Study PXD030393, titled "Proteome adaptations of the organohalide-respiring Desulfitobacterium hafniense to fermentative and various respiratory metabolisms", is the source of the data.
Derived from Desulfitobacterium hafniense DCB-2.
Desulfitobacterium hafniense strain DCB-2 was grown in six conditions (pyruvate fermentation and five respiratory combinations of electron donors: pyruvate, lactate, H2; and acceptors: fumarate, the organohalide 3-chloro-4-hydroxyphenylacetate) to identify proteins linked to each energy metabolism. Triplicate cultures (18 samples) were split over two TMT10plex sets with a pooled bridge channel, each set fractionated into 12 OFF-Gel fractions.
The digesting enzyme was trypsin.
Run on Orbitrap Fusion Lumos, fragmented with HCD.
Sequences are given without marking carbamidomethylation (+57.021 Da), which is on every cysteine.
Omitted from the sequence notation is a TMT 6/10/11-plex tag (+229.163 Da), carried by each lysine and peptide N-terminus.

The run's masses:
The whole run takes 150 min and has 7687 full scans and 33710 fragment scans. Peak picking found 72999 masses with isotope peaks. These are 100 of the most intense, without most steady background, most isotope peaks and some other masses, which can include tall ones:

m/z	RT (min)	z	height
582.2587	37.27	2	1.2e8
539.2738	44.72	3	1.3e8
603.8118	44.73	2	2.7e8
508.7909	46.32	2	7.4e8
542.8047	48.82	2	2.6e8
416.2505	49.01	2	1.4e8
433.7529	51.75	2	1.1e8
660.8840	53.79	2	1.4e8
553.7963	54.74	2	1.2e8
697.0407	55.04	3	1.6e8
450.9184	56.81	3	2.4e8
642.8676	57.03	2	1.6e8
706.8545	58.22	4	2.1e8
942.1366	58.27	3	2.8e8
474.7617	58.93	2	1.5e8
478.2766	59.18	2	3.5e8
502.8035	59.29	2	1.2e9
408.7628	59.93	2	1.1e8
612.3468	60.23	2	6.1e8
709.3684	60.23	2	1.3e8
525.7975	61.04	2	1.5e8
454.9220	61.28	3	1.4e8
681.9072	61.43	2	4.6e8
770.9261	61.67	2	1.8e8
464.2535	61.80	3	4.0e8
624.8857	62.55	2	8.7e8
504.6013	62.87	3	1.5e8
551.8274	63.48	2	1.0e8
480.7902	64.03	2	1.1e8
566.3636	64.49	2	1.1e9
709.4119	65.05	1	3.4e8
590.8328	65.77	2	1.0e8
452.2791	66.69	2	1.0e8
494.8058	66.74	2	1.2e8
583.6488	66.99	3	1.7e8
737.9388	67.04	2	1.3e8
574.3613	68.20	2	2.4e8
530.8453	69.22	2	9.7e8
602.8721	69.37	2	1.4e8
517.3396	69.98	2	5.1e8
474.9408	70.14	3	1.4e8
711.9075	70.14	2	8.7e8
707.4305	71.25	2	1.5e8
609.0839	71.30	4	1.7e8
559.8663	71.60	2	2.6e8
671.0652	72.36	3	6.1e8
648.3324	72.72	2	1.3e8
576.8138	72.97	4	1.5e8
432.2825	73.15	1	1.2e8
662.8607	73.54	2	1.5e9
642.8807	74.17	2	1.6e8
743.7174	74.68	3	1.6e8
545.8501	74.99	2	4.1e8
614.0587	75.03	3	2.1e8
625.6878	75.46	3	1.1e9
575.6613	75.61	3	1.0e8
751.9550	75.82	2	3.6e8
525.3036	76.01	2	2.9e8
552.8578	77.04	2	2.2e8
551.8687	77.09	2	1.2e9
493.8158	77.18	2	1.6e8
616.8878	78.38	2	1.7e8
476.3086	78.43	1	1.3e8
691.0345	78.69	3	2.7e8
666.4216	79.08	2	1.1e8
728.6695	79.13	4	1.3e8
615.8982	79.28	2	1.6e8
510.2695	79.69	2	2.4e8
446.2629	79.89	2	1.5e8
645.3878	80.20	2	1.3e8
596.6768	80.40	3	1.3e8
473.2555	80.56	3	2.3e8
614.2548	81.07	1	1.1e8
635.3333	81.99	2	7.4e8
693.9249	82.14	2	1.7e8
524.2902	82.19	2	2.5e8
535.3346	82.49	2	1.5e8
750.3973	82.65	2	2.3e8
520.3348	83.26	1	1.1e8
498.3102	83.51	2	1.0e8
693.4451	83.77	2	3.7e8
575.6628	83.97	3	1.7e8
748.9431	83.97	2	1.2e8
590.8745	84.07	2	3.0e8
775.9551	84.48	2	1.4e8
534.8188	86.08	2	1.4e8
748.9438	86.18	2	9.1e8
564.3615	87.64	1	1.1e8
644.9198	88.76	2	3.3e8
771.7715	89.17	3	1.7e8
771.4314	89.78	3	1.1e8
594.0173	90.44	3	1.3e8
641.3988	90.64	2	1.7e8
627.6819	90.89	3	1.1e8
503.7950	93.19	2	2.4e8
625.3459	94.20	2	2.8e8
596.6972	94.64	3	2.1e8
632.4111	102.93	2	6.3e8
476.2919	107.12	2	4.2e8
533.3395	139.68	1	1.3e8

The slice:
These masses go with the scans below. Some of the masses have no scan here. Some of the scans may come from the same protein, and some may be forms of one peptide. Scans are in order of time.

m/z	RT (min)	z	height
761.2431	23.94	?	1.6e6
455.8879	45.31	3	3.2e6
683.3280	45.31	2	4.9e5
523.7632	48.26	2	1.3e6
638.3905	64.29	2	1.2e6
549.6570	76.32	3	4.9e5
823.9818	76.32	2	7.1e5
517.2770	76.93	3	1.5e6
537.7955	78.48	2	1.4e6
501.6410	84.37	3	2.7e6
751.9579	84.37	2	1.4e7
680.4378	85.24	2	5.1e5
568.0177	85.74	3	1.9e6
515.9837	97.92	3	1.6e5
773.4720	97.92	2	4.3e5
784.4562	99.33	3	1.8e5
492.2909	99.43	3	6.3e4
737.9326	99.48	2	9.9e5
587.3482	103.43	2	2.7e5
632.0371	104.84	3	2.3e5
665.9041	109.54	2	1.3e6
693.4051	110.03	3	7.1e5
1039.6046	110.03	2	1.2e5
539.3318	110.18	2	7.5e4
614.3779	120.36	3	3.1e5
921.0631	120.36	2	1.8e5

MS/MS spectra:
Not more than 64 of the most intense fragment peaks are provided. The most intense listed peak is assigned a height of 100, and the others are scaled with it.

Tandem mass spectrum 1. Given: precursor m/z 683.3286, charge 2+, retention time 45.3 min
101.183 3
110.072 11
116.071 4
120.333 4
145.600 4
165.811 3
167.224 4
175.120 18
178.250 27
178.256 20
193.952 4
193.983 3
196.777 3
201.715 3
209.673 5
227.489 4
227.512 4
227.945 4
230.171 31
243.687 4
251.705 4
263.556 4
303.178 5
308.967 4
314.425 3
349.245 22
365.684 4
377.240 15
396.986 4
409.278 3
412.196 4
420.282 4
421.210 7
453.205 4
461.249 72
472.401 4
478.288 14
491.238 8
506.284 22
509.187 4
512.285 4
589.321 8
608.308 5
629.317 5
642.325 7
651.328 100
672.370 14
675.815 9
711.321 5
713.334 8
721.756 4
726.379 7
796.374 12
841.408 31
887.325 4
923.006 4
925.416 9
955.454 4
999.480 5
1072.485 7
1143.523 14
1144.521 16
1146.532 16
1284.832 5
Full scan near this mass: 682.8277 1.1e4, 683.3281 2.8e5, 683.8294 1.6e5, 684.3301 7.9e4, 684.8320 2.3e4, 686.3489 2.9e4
Peptide candidates:
- FEM[Oxidation]HDGTQR: confident, 99%
Source protein: Flagellar protein FlaG protein (Dhaf_4190, B8FTV5)
Fragment matches: H immonium = 110.072, y1 = 175.120, tag ion = 230.171, y2 = 303.178, a1 = 349.245, b1 = 377.240, b5^2+ = 453.205, y4 = 461.249, a2 = 478.288, b2 = 506.284, b3-CH4SO = 589.321, precursor-CH4SO^2+ = 651.328, y6 = 713.334, b4-CH4SO = 726.379, y7-CH4SO = 796.374, b5-CH4SO = 841.408, y8-CH4SO = 925.416, b7-CH4SO = 999.480

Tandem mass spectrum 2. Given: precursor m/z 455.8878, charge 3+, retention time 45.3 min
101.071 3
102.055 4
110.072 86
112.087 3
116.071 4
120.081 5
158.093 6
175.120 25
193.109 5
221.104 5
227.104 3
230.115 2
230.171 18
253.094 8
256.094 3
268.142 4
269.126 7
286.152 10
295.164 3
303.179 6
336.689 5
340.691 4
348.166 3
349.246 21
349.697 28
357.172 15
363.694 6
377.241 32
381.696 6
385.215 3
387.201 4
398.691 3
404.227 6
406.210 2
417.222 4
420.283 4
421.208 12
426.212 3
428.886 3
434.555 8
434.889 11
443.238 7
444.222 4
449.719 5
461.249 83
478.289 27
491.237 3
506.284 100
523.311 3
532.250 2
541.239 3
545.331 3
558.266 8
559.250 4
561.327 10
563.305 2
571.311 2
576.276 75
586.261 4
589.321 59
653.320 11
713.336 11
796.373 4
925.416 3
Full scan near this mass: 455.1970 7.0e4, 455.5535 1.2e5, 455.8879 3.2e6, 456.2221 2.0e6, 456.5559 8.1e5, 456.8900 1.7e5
Same neutral mass as scan 1, in a different charge state and at about the same time. Recurring here: that scan's b1, b2, y1, y2, y4 and y6.
Peptide candidates:
- FEM[Oxidation]HDGTQR: confident, 99%
Source protein: Flagellar protein FlaG protein (Dhaf_4190, B8FTV5)
Fragment matches: Q immonium = 101.071, E immonium = 102.055, H immonium = 110.072, R-NH3 immonium = 112.087, F immonium = 120.081, y1-NH3 = 158.093, y1 = 175.120, int(TQ) = 230.115, tag ion = 230.171, int(HD) = 253.094, y2-NH3 = 286.152, y2 = 303.179, y6-H2O^2+ = 348.166, a1 = 349.246, y6^2+ = 357.172, b1 = 377.241, y3-NH3 = 387.201, y3 = 404.227, precursor-CH4SO^3+ = 434.555, precursor-CH4SO^3+ isotope = 434.889, y4-H2O = 443.238, y4-NH3 = 444.222, y4 = 461.249, a2 = 478.289, b2 = 506.284, y5-H2O = 558.266, y5-NH3 = 559.250, y5 = 576.276, b3-CH4SO = 589.321, b3 = 653.320, y6 = 713.336, y7-CH4SO = 796.373, y8-CH4SO = 925.416

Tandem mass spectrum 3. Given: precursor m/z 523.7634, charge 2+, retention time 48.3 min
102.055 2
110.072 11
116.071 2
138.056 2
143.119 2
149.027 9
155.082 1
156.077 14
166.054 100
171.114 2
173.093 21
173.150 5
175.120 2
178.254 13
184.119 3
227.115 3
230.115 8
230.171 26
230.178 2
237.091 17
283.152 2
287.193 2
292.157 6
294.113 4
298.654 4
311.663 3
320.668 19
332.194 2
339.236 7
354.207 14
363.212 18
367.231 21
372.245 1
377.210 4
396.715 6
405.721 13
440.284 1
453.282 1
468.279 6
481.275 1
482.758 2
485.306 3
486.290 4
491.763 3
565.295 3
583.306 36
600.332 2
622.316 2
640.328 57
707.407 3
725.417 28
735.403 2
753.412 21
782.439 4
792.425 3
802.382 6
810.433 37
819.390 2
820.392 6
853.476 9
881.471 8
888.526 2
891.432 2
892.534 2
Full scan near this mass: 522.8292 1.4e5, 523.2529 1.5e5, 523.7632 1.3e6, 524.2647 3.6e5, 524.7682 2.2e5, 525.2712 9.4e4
Peptide candidates:
- HTDGLGAM[Oxidation]: confident, 99%
Source protein: Arylsulfotransferase (Dhaf_0171, B8FZF6)
Fragment matches: y1-CH4SO = 102.055, H immonium = 110.072, int(GL-CO) = 143.119, y1 = 166.054, int(GL) = 171.114, y2-CH4SO = 173.093, y3-CH4SO = 230.115, tag ion = 230.171, y2 = 237.091, y3 = 294.113, b4-H2O^2+ = 311.663, b4^2+ = 320.668, a1 = 339.236, b1 = 367.231, b5^2+ = 377.210, b6-H2O^2+ = 396.715, b6^2+ = 405.721, a2 = 440.284, b2 = 468.279, precursor-CH4SO^2+ = 491.763, b3-H2O = 565.295, b3 = 583.306, b4-H2O = 622.316, b4 = 640.328, a5 = 725.417, b5-H2O = 735.403, b5 = 753.412, a6 = 782.439, b6-H2O = 792.425, b6 = 810.433, a7 = 853.476, b7 = 881.471

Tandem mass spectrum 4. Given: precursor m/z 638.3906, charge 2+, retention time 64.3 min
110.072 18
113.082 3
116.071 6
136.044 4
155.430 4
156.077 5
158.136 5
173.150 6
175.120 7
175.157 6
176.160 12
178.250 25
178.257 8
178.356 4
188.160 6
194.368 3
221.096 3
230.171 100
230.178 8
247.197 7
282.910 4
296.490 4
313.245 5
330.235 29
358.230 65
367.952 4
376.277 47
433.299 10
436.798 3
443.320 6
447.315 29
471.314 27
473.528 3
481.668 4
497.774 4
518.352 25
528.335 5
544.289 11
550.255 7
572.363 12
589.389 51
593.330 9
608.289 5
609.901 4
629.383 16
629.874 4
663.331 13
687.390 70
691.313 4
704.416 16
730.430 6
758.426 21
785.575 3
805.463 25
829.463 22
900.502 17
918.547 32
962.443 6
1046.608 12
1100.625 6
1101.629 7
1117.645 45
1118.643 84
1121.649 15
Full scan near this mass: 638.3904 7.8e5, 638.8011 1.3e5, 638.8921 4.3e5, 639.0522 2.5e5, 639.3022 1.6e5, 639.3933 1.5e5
Peptide candidates:
- QLTDAAAK: confident, 99%
Source protein: Polysulphide reductase NrfD (Dhaf_1511, B8FP38)
Fragment matches: tag ion = 230.171, a1 = 330.235, b1 = 358.230, y1 = 376.277, a2 = 443.320, y2 = 447.315, b2 = 471.314, y3 = 518.352, b3 = 572.363, y4 = 589.389, precursor-H2O^2+ = 629.383, precursor-NH3^2+ = 629.874, b4 = 687.390, y5 = 704.416, a5 = 730.430, b5 = 758.426, y6 = 805.463, b6 = 829.463, b7 = 900.502, y7 = 918.547

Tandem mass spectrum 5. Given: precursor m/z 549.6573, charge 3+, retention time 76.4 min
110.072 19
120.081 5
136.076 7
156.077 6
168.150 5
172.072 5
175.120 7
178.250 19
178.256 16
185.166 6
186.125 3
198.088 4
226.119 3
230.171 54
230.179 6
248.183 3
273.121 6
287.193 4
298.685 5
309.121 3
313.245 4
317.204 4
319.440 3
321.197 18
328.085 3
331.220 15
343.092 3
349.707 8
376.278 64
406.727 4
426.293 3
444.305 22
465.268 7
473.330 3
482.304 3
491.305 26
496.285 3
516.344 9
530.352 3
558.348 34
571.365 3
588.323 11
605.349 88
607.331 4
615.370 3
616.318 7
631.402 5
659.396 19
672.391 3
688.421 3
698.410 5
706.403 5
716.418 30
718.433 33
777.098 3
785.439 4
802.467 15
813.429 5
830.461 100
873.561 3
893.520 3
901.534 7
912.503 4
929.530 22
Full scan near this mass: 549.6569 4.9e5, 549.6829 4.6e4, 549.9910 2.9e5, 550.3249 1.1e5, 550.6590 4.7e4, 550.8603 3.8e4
Peptide candidates:
- TLNTGNVINDK: confident, 99%
Source protein: Cupin 2 conserved barrel domain protein (Dhaf_4683, B8FXS9)
Fragment matches: int(GN) = 172.072, tag ion = 230.171, int(NTG) = 273.121, b1 = 331.220, y1 = 376.278, b2-H2O = 426.293, b2 = 444.305, y2 = 491.305, a3 = 530.352, b3 = 558.348, y3-NH3 = 588.323, y3 = 605.349, a4 = 631.402, b4 = 659.396, a5 = 688.421, b5-H2O = 698.410, b5 = 716.418, y4 = 718.433, a6 = 802.467, b6-NH3 = 813.429, b6 = 830.461, a7 = 901.534, b7-NH3 = 912.503, b7 = 929.530

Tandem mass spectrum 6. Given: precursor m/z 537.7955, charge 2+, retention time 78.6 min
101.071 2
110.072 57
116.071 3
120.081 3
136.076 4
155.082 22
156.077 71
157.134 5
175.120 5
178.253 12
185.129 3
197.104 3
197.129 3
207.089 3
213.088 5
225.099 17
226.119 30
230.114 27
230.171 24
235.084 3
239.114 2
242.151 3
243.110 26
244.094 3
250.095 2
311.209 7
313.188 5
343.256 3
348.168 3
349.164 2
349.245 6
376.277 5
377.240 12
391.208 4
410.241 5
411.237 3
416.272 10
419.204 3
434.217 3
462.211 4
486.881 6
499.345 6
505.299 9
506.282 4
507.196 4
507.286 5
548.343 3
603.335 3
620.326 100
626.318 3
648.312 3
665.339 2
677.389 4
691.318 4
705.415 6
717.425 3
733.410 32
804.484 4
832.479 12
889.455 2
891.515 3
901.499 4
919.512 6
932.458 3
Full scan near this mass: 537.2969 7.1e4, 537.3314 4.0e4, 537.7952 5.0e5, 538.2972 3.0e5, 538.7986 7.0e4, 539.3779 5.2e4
Peptide candidates:
- FQDIVSH: confident, 98%
Source protein: RNA methyltransferase, TrmH family, group 3 (Dhaf_0401, B8G1U5)
Fragment matches: Q immonium = 101.071, H immonium = 110.072, F immonium = 120.081, y1 = 156.077, y2-H2O = 225.099, tag ion = 230.171, y2 = 243.110, int(QD) = 244.094, a1 = 349.245, b1 = 377.240, b2 = 505.299, b3 = 620.326, a4 = 705.415, b4 = 733.410, a5 = 804.484, b5 = 832.479, a6 = 891.515, b6-H2O = 901.499, b6 = 919.512

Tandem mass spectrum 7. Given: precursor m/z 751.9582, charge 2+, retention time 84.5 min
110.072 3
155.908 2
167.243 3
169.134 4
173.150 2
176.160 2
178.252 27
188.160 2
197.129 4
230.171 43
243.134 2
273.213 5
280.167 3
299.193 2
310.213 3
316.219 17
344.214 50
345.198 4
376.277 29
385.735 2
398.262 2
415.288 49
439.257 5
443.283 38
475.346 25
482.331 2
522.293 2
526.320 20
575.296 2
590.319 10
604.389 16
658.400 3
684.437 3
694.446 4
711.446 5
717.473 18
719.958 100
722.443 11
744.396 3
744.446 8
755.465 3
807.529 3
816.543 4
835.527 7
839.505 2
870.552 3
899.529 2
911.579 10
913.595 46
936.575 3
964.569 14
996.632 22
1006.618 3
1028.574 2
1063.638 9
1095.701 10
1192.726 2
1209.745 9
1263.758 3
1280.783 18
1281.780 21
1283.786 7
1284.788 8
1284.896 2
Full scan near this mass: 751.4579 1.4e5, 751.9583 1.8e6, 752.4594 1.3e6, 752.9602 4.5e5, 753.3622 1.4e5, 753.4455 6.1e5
Peptide candidates:
- NVM[Oxidation]PVLEVK: confident, 99%
Source protein: Small ribosomal subunit protein uS7 (rpsG, B8G1W2)
Fragment matches: int(PV-CO) = 169.134, int(PV) = 197.129, tag ion = 230.171, int(LE) = 243.134, int(PVL) = 310.213, a1 = 316.219, b1 = 344.214, y1 = 376.277, a2 = 415.288, int(PVLE) = 439.257, b2 = 443.283, y2 = 475.346, b3-CH4SO = 526.320, b3 = 590.319, y3 = 604.389, y4 = 717.473, precursor-CH4SO^2+ = 719.958, b5-CH4SO = 722.443, y5 = 816.543, b6-CH4SO = 835.527, b6 = 899.529, y6 = 913.595, b7-CH4SO = 964.569, y7-CH4SO = 996.632, b7 = 1028.574, b8-CH4SO = 1063.638, y8-CH4SO = 1095.701

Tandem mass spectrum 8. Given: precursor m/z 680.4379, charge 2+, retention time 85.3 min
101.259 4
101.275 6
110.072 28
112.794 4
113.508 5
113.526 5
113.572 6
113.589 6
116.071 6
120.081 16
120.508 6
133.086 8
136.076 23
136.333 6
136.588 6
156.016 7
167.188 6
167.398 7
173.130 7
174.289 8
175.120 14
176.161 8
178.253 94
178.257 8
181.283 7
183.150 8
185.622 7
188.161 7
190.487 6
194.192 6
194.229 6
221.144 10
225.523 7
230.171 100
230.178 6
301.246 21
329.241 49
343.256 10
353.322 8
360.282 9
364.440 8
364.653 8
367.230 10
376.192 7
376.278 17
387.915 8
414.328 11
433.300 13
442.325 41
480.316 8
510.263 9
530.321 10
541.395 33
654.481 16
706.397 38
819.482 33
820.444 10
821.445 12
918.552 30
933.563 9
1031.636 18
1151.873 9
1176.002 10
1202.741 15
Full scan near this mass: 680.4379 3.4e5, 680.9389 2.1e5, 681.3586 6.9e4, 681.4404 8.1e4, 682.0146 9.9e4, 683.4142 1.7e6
Peptide candidates:
- VIVIGSEGK: confident, 99%
Source protein: RNA methyltransferase, TrmH family, group 3 (Dhaf_0401, B8G1U5)
Fragment matches: tag ion = 230.171, a1 = 301.246, b1 = 329.241, y1 = 376.278, a2 = 414.328, y2 = 433.300, b2 = 442.325, b3 = 541.395, b4 = 654.481, y5 = 706.397, y6 = 819.482, y7 = 918.552, y8 = 1031.636

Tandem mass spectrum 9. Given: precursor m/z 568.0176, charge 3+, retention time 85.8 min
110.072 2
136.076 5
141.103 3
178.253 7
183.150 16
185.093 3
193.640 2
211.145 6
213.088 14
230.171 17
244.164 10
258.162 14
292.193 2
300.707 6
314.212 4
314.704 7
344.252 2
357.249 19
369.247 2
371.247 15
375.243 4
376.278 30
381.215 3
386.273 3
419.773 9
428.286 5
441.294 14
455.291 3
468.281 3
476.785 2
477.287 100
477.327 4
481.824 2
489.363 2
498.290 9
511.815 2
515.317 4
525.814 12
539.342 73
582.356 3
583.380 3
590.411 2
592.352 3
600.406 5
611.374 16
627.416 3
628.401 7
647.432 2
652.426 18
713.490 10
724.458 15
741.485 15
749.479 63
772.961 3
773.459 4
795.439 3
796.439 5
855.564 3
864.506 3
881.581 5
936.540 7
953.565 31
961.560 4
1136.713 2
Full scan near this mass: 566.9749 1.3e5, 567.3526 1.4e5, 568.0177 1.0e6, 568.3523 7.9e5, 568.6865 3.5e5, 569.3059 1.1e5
Peptide candidates:
- REILPDPIYK: confident, 99%
Source protein: Small ribosomal subunit protein uS7 (rpsG, B8G1W2)
Fragment matches: Y immonium = 136.076, int(LP-CO) = 183.150, int(PD-CO) = 185.093, b1^2+ = 193.640, int(LP) = 211.145, int(PD) = 213.088, tag ion = 230.171, b2^2+ = 258.162, b3^2+ = 314.704, b4^2+ = 371.247, y4^2+ = 375.243, y1 = 376.278, b1 = 386.273, b5^2+ = 419.773, b6-H2O^2+ = 468.281, b6^2+ = 477.287, b2-NH3 = 498.290, b2 = 515.317, b7^2+ = 525.814, y2 = 539.342, b8^2+ = 582.356, a3 = 600.406, b3-NH3 = 611.374, b3 = 628.401, y3 = 652.426, a4 = 713.490, b4-NH3 = 724.458, b4 = 741.485, y4 = 749.479, y5 = 864.506, b6-NH3 = 936.540, b6 = 953.565, y6 = 961.560

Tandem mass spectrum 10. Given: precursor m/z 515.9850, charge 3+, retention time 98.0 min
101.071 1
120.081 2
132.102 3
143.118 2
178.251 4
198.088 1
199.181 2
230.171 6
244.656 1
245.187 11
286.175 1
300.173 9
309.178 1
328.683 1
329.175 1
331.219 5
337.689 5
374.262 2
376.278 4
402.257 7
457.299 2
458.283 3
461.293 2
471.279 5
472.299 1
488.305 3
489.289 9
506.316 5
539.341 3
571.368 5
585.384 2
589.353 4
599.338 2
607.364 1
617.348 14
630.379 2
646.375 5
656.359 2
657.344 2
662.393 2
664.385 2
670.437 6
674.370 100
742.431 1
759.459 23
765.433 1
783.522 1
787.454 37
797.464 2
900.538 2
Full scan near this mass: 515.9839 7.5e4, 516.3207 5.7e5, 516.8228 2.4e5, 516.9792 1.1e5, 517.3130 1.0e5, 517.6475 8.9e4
Compared with scan 9, this peptide measures about 156.10 Da lighter. Recurring here: scan 9's y1 and y2. Moved by the same mass: that scan's b3 to 472.299 (b2 here), b4 to 585.384 (b3 here), b6 to 797.464 (b5 here).
Peptide candidates:
- EILPDPIYK: probable, 90%
Source protein: Small ribosomal subunit protein uS7 (rpsG, B8G1W2)
Fragment matches: tag ion = 230.171, a1 = 331.219, y1 = 376.278, b2 = 472.299, y2 = 539.341, b3 = 585.384, b5 = 797.464

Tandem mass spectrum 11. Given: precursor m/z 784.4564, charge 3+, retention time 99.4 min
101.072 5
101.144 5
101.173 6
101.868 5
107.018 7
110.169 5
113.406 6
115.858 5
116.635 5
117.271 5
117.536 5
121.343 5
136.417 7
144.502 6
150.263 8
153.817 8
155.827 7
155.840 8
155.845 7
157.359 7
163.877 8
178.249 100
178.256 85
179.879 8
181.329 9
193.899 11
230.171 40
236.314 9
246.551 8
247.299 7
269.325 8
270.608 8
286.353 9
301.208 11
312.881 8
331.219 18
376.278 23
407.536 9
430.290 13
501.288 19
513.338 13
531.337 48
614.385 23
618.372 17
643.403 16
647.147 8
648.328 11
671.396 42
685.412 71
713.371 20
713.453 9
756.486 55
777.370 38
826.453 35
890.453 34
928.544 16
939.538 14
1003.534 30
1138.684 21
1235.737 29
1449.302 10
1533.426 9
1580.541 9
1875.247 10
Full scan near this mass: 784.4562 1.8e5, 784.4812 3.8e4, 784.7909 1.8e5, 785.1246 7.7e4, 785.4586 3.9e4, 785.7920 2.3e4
Peptide candidates:
- AEAM[Oxidation]EIIIPPLSQVTHK: confident, 99%
Source protein: Trk system potassium uptake protein TrkA (Dhaf_2907, B8FYK7)
Fragment matches: Q immonium = 101.072, tag ion = 230.171, b1 = 301.208, y1 = 376.278, b3 = 501.288, y2 = 513.338, y3 = 614.385, y9^2+ = 618.372, b4 = 648.328, b5-CH4SO = 713.371, y4 = 713.453, b5 = 777.370, b6-CH4SO = 826.453, b6 = 890.453, y6 = 928.544, b7-CH4SO = 939.538, b7 = 1003.534, y8 = 1138.684, y9 = 1235.737

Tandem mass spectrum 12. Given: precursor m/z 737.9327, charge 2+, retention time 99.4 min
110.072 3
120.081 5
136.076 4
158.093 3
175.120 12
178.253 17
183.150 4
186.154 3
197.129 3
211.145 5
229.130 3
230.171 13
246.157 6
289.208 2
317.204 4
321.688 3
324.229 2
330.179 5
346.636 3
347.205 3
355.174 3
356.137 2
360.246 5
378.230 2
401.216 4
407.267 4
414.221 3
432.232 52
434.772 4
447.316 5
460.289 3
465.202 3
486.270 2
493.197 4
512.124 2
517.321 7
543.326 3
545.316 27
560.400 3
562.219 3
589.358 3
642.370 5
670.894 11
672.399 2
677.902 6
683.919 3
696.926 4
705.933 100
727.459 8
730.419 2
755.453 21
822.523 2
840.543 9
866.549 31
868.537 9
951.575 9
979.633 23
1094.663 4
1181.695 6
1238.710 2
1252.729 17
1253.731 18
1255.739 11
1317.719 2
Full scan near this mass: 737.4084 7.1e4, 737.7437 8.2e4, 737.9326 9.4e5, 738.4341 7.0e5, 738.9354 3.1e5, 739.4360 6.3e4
Peptide candidates:
- SDIPIIM[Oxidation]LTAR: confident, 99%
Source protein: Stage 0 sporulation protein A homolog (Dhaf_3739, B8FRJ5)
Fragment matches: y1-NH3 = 158.093, y1 = 175.120, y2-NH3 = 229.130, tag ion = 230.171, y2 = 246.157, a1 = 289.208, b1 = 317.204, int(IPI) = 324.229, y3-NH3 = 330.179, y3 = 347.205, b2-H2O = 414.221, b2 = 432.232, y4 = 460.289, a3 = 517.321, y5-CH4SO = 543.326, b3 = 545.316, b4 = 642.370, precursor-CH4SO^2+ = 705.933, a5 = 727.459, b5 = 755.453, a6 = 840.543, y8-CH4SO = 866.549, b6 = 868.537, b7-CH4SO = 951.575, y9-CH4SO = 979.633, y10-CH4SO = 1094.663

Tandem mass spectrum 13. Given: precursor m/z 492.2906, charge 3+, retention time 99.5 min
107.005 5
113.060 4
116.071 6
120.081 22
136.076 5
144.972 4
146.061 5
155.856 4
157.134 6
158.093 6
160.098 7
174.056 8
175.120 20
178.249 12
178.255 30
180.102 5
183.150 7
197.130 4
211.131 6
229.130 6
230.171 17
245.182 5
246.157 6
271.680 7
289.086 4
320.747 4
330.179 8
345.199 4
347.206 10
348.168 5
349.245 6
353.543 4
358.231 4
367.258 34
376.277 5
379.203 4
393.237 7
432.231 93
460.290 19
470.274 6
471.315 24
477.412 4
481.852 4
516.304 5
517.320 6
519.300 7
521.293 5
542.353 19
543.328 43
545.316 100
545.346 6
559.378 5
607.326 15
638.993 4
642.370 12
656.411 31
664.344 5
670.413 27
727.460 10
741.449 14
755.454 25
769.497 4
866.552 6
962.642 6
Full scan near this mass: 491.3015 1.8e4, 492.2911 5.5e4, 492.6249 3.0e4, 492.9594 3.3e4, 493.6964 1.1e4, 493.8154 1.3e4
Same neutral mass as scan 12, in a different charge state and at about the same time. The peaks in common include that scan's b2, b3, b4, b5, y1, y2, y3 and y4.
Peptide candidates:
- SDIPIIM[Oxidation]LTAR: confident, 99%
Source protein: Stage 0 sporulation protein A homolog (Dhaf_3739, B8FRJ5)
Fragment matches: y1-NH3 = 158.093, y1 = 175.120, y2-NH3 = 229.130, tag ion = 230.171, y2 = 246.157, y3-NH3 = 330.179, y3 = 347.206, b2 = 432.231, y4 = 460.290, a3 = 517.320, y5-CH4SO = 543.328, b3 = 545.316, y5 = 607.326, b4 = 642.370, y6-CH4SO = 656.411, a5 = 727.460, b5 = 755.454, y7-CH4SO = 769.497, y8-CH4SO = 866.552

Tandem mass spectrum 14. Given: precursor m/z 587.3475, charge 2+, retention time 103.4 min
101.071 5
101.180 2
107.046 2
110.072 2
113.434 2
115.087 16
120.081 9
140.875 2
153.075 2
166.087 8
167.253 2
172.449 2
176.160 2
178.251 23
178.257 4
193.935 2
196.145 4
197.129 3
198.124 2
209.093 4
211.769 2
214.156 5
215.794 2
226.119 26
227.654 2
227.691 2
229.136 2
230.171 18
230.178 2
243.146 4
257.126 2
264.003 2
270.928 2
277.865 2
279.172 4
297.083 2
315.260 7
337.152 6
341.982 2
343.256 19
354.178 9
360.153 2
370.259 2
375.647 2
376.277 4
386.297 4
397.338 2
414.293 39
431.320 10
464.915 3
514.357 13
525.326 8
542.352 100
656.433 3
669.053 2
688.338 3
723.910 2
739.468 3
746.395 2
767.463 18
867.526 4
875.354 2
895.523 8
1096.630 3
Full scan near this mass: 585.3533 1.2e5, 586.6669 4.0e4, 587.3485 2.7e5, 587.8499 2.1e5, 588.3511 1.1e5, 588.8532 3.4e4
Peptide candidates:
- LAQPQQLF: confident, 98%
Source protein: Peptide chain release factor 3 (prfC, B8G1M0)
Fragment matches: Q immonium = 101.071, F immonium = 120.081, y1 = 166.087, int(QP-CO) = 198.124, int(QP) = 226.119, tag ion = 230.171, int(QQ) = 257.126, y2 = 279.172, a1 = 315.260, b1 = 343.256, int(QPQ) = 354.178, a2 = 386.297, b2 = 414.293, a3 = 514.357, b3-NH3 = 525.326, b3 = 542.352, a5 = 739.468, b5 = 767.463, a6 = 867.526, b6 = 895.523

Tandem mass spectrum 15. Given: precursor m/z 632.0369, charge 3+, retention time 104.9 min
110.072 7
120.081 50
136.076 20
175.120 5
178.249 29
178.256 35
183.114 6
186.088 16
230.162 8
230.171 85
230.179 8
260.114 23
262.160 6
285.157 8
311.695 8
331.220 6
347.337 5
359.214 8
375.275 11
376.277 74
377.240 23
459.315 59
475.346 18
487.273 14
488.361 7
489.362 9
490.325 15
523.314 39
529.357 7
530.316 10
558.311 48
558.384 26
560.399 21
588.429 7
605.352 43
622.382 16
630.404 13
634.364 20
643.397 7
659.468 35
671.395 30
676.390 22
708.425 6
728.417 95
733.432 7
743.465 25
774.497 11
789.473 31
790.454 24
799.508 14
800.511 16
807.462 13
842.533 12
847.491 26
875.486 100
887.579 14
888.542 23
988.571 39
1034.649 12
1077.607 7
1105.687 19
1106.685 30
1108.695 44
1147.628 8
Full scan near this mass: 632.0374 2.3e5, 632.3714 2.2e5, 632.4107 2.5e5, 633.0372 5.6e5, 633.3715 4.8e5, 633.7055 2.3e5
Peptide candidates:
- EQAIGFLVGQVM[Oxidation]K: confident, 99%
Source protein: Aspartyl/glutamyl-tRNA(Asn/Gln) amidotransferase subunit B (gatB, B8FXM2)
Fragment matches: F immonium = 120.081, int(GQ) = 186.088, y2-CH4SO^2+ = 230.162, tag ion = 230.171, y2^2+ = 262.160, int(VGQ) = 285.157, y3^2+ = 311.695, a1 = 331.220, b1 = 359.214, y1 = 376.277, y2-CH4SO = 459.315, b2 = 487.273, y2 = 523.314, a3 = 530.316, b3 = 558.311, y3-CH4SO = 558.384, y3-NH3 = 605.352, y3 = 622.382, a4 = 643.397, b4 = 671.395, b5 = 728.417, y5-CH4SO = 743.465, y5 = 807.462, y6-CH4SO = 842.533, a6 = 847.491, b6 = 875.486, b7 = 988.571

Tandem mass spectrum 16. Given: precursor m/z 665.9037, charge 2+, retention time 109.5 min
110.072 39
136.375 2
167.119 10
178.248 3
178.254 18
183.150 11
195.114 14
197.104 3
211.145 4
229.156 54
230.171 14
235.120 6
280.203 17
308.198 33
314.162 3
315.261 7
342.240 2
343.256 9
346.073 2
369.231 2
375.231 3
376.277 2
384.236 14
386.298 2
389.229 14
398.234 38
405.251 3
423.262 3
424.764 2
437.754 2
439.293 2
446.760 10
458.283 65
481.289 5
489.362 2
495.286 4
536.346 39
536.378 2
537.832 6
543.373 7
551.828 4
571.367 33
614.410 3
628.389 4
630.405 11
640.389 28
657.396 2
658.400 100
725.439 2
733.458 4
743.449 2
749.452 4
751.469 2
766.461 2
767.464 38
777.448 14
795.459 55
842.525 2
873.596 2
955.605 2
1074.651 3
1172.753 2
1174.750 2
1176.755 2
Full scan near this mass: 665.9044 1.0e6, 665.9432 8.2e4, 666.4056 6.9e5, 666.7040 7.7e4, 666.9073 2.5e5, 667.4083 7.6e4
Peptide candidates:
- LDISHPPLPL: confident, 99%
Source protein: Uncharacterized protein (Dhaf_2465, B8FU79)
Fragment matches: H immonium = 110.072, int(PP-CO) = 167.119, int(PP) = 195.114, y2-H2O = 211.145, y2 = 229.156, tag ion = 230.171, int(HP) = 235.120, int(PPL) = 308.198, a1 = 315.261, y3 = 342.240, b1 = 343.256, b5-H2O^2+ = 389.229, b5^2+ = 398.234, int(PPLP) = 405.251, b6-H2O^2+ = 437.754, y4 = 439.293, b6^2+ = 446.760, b2 = 458.283, b7^2+ = 495.286, y5 = 536.346, a3 = 543.373, b8^2+ = 551.828, b3 = 571.367, a4 = 630.405, b4-H2O = 640.389, precursor-NH3^2+ = 657.396, b4 = 658.400, a5 = 767.464, b5-H2O = 777.448, b5 = 795.459

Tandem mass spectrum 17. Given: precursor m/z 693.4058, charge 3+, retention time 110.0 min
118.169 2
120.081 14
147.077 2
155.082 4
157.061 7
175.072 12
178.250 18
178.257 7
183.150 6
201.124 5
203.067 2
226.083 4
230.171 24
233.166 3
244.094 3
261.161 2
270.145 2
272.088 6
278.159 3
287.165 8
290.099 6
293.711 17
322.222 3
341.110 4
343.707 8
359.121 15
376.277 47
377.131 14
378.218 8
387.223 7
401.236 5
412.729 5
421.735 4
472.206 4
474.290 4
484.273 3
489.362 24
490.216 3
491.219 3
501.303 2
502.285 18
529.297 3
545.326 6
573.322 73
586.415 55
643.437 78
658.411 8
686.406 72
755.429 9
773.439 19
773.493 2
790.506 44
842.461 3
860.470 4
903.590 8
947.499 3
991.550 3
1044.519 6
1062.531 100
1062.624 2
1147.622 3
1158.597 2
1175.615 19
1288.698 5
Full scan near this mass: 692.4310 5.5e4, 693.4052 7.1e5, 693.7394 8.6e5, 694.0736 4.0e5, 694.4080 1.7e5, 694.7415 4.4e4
Peptide candidates:
- GNTAISSSDLLFGPLK: confident, 99%
Source protein: Stage 0 sporulation protein A homolog (Dhaf_3739, B8FRJ5)
Fragment matches: F immonium = 120.081, int(SS-CO) = 147.077, int(GP) = 155.082, int(SS-H2O) = 157.061, int(SS) = 175.072, int(IS) = 201.124, int(SD) = 203.067, tag ion = 230.171, int(LF-CO) = 233.166, int(LF) = 261.161, int(SSD-H2O) = 272.088, int(SSD) = 290.099, y3^2+ = 293.711, y4^2+ = 322.222, y1 = 376.277, int(SSSD) = 377.131, b2 = 401.236, a3 = 474.290, b3-H2O = 484.273, y2 = 489.362, b3 = 502.285, a4 = 545.326, b4 = 573.322, y3 = 586.415, y4 = 643.437, a5 = 658.411, b5 = 686.406, b6-H2O = 755.429, b6 = 773.439, y5 = 790.506, b7-H2O = 842.461, b7 = 860.470, y6 = 903.590, b8 = 947.499, b9-H2O = 1044.519, b9 = 1062.531, a10 = 1147.622, b10-NH3 = 1158.597, b10 = 1175.615, b11 = 1288.698

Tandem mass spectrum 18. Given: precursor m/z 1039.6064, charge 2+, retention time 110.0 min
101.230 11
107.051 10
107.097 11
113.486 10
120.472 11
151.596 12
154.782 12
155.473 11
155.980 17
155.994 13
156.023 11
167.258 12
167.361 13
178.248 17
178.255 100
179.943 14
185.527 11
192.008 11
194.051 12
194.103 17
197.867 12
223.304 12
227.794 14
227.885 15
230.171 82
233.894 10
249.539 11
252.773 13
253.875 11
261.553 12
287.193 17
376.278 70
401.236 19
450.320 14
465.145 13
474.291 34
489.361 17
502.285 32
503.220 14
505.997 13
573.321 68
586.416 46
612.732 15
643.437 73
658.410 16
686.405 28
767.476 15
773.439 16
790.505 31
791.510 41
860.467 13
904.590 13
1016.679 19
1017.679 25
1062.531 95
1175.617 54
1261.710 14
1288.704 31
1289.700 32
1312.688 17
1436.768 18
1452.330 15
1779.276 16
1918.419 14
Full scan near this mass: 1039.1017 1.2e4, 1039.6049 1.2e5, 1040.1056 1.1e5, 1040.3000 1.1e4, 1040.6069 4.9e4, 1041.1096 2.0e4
The same neutral mass as scan 17, at another charge and at about the same time. Shared peaks include scan 17's b9, b10, b11, y1, y2, y3, y4 and y5.
Peptide candidates:
- GNTAISSSDLLFGPLK: confident, 99%
Source protein: Stage 0 sporulation protein A homolog (Dhaf_3739, B8FRJ5)
Fragment matches: tag ion = 230.171, b1 = 287.193, y1 = 376.278, b2 = 401.236, a3 = 474.291, y2 = 489.361, b3 = 502.285, b4 = 573.321, y3 = 586.416, y4 = 643.437, a5 = 658.410, b5 = 686.405, b6 = 773.439, y5 = 790.505, b7 = 860.467, y7 = 1016.679, b9 = 1062.531, b10 = 1175.617, b11 = 1288.704, b11 isotope = 1289.700

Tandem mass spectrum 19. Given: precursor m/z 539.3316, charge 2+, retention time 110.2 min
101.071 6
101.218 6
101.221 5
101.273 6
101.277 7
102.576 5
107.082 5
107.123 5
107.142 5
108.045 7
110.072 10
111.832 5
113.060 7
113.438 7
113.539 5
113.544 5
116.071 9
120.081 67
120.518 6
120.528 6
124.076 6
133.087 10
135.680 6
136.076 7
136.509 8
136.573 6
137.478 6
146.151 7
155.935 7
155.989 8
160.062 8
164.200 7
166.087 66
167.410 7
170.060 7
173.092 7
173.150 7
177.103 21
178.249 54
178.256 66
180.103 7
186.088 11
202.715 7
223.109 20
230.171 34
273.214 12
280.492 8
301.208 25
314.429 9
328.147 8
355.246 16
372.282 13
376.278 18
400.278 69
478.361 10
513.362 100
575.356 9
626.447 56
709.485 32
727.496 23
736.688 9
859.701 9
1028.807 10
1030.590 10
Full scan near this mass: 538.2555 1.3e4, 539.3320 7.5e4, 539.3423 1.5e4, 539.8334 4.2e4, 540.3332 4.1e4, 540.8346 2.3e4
Peptide candidates:
- AVILTAGGF: confident, 99%
Source protein: Succinate dehydrogenase (Dhaf_0773, B8FWV1)
Fragment matches: F immonium = 120.081, y1 = 166.087, int(TA) = 173.092, int(AGG) = 186.088, y2 = 223.109, tag ion = 230.171, a1 = 273.214, b1 = 301.208, a2 = 372.282, b2 = 400.278, b3 = 513.362, b4 = 626.447, b5-H2O = 709.485, b5 = 727.496

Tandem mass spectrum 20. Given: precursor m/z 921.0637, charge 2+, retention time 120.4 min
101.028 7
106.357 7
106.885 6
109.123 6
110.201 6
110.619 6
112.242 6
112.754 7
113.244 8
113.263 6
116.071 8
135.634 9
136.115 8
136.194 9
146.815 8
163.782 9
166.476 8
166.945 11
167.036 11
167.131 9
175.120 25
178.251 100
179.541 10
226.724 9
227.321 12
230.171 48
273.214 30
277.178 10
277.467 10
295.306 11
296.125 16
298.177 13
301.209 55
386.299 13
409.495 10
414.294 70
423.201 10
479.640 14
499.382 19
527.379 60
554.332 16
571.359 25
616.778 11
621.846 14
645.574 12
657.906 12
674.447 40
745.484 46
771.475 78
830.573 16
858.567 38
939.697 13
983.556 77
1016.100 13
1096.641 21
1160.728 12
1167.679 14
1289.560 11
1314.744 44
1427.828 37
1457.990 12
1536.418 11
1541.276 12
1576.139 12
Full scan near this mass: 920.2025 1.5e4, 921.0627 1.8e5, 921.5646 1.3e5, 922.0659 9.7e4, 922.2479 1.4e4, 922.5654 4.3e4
Peptide candidates:
- AIIFALPDTVPTVVR: confident, 99%
Source protein: Trk system potassium uptake protein TrkA (Dhaf_2907, B8FYK7)
Fragment matches: y1 = 175.120, tag ion = 230.171, a1 = 273.214, int(TVP) = 298.177, b1 = 301.209, a2 = 386.299, b2 = 414.294, a3 = 499.382, b3 = 527.379, y5-NH3 = 554.332, y5 = 571.359, b4 = 674.447, b5 = 745.484, y7 = 771.475, a6 = 830.573, b6 = 858.567, y9 = 983.556, y10 = 1096.641, y11 = 1167.679, y12 = 1314.744, y13 = 1427.828

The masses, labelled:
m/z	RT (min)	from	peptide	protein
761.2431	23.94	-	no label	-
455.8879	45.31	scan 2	FEM[Oxidation]HDGTQR	Flagellar protein FlaG protein (B8FTV5)
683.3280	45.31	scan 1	FEM[Oxidation]HDGTQR	Flagellar protein FlaG protein (B8FTV5)
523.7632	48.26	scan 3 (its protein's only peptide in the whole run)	HTDGLGAM[Oxidation]	Arylsulfotransferase (B8FZF6) (rests on one peptide)
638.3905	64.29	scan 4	QLTDAAAK	Polysulphide reductase NrfD (B8FP38)
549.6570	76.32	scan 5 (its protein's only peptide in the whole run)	TLNTGNVINDK	Cupin 2 conserved barrel domain protein (B8FXS9) (rests on one peptide)
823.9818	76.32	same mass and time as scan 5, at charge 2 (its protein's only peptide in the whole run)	TLNTGNVINDK	Cupin 2 conserved barrel domain protein (B8FXS9) (rests on one peptide)
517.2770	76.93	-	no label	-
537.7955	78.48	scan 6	FQDIVSH	RNA methyltransferase, TrmH family, group 3 (B8G1U5)
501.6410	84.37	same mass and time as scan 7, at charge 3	NVM[Oxidation]PVLEVK	rpsG
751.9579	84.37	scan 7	NVM[Oxidation]PVLEVK	rpsG
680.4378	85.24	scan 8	VIVIGSEGK	RNA methyltransferase, TrmH family, group 3 (B8G1U5)
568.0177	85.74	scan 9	REILPDPIYK	rpsG
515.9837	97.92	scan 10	EILPDPIYK	rpsG
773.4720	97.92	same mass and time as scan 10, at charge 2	EILPDPIYK	rpsG
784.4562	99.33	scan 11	AEAM[Oxidation]EIIIPPLSQVTHK	Trk system potassium uptake protein TrkA (B8FYK7)
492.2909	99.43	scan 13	SDIPIIM[Oxidation]LTAR	Stage 0 sporulation protein A homolog (B8FRJ5)
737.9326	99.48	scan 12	SDIPIIM[Oxidation]LTAR	Stage 0 sporulation protein A homolog (B8FRJ5)
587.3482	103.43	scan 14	LAQPQQLF	prfC
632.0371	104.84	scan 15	EQAIGFLVGQVM[Oxidation]K	gatB
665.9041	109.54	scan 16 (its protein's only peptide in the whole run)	LDISHPPLPL	Uncharacterized protein (B8FU79) (rests on one peptide)
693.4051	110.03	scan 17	GNTAISSSDLLFGPLK	Stage 0 sporulation protein A homolog (B8FRJ5)
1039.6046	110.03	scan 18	GNTAISSSDLLFGPLK	Stage 0 sporulation protein A homolog (B8FRJ5)
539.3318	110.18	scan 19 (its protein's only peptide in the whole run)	AVILTAGGF	Succinate dehydrogenase (B8FWV1) (rests on one peptide)
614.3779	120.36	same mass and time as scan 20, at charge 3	AIIFALPDTVPTVVR	Trk system potassium uptake protein TrkA (B8FYK7)
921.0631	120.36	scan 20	AIIFALPDTVPTVVR	Trk system potassium uptake protein TrkA (B8FYK7)

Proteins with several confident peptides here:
- Scans 6 and 8: 2 peptides of RNA methyltransferase, TrmH family, group 3 (Dhaf_0401, B8G1U5). These scans cover residues 36-42 and 192-200 of its 246 residues.
- Scans 7, 9 and 10: 3 peptides of Small ribosomal subunit protein uS7 (rpsG, B8G1W2). These scans cover residues 10-19 and 68-76 of its 156 residues.
- Scans 11 and 20: 2 peptides of Trk system potassium uptake protein TrkA (Dhaf_2907, B8FYK7). These scans cover residues 374-390 and 427-441 of its 450 residues.
- Scans 12, 13, 17 and 18: 2 peptides of Stage 0 sporulation protein A homolog (Dhaf_3739, B8FRJ5). These scans cover residues 71-81 and 121-136 of its 230 residues.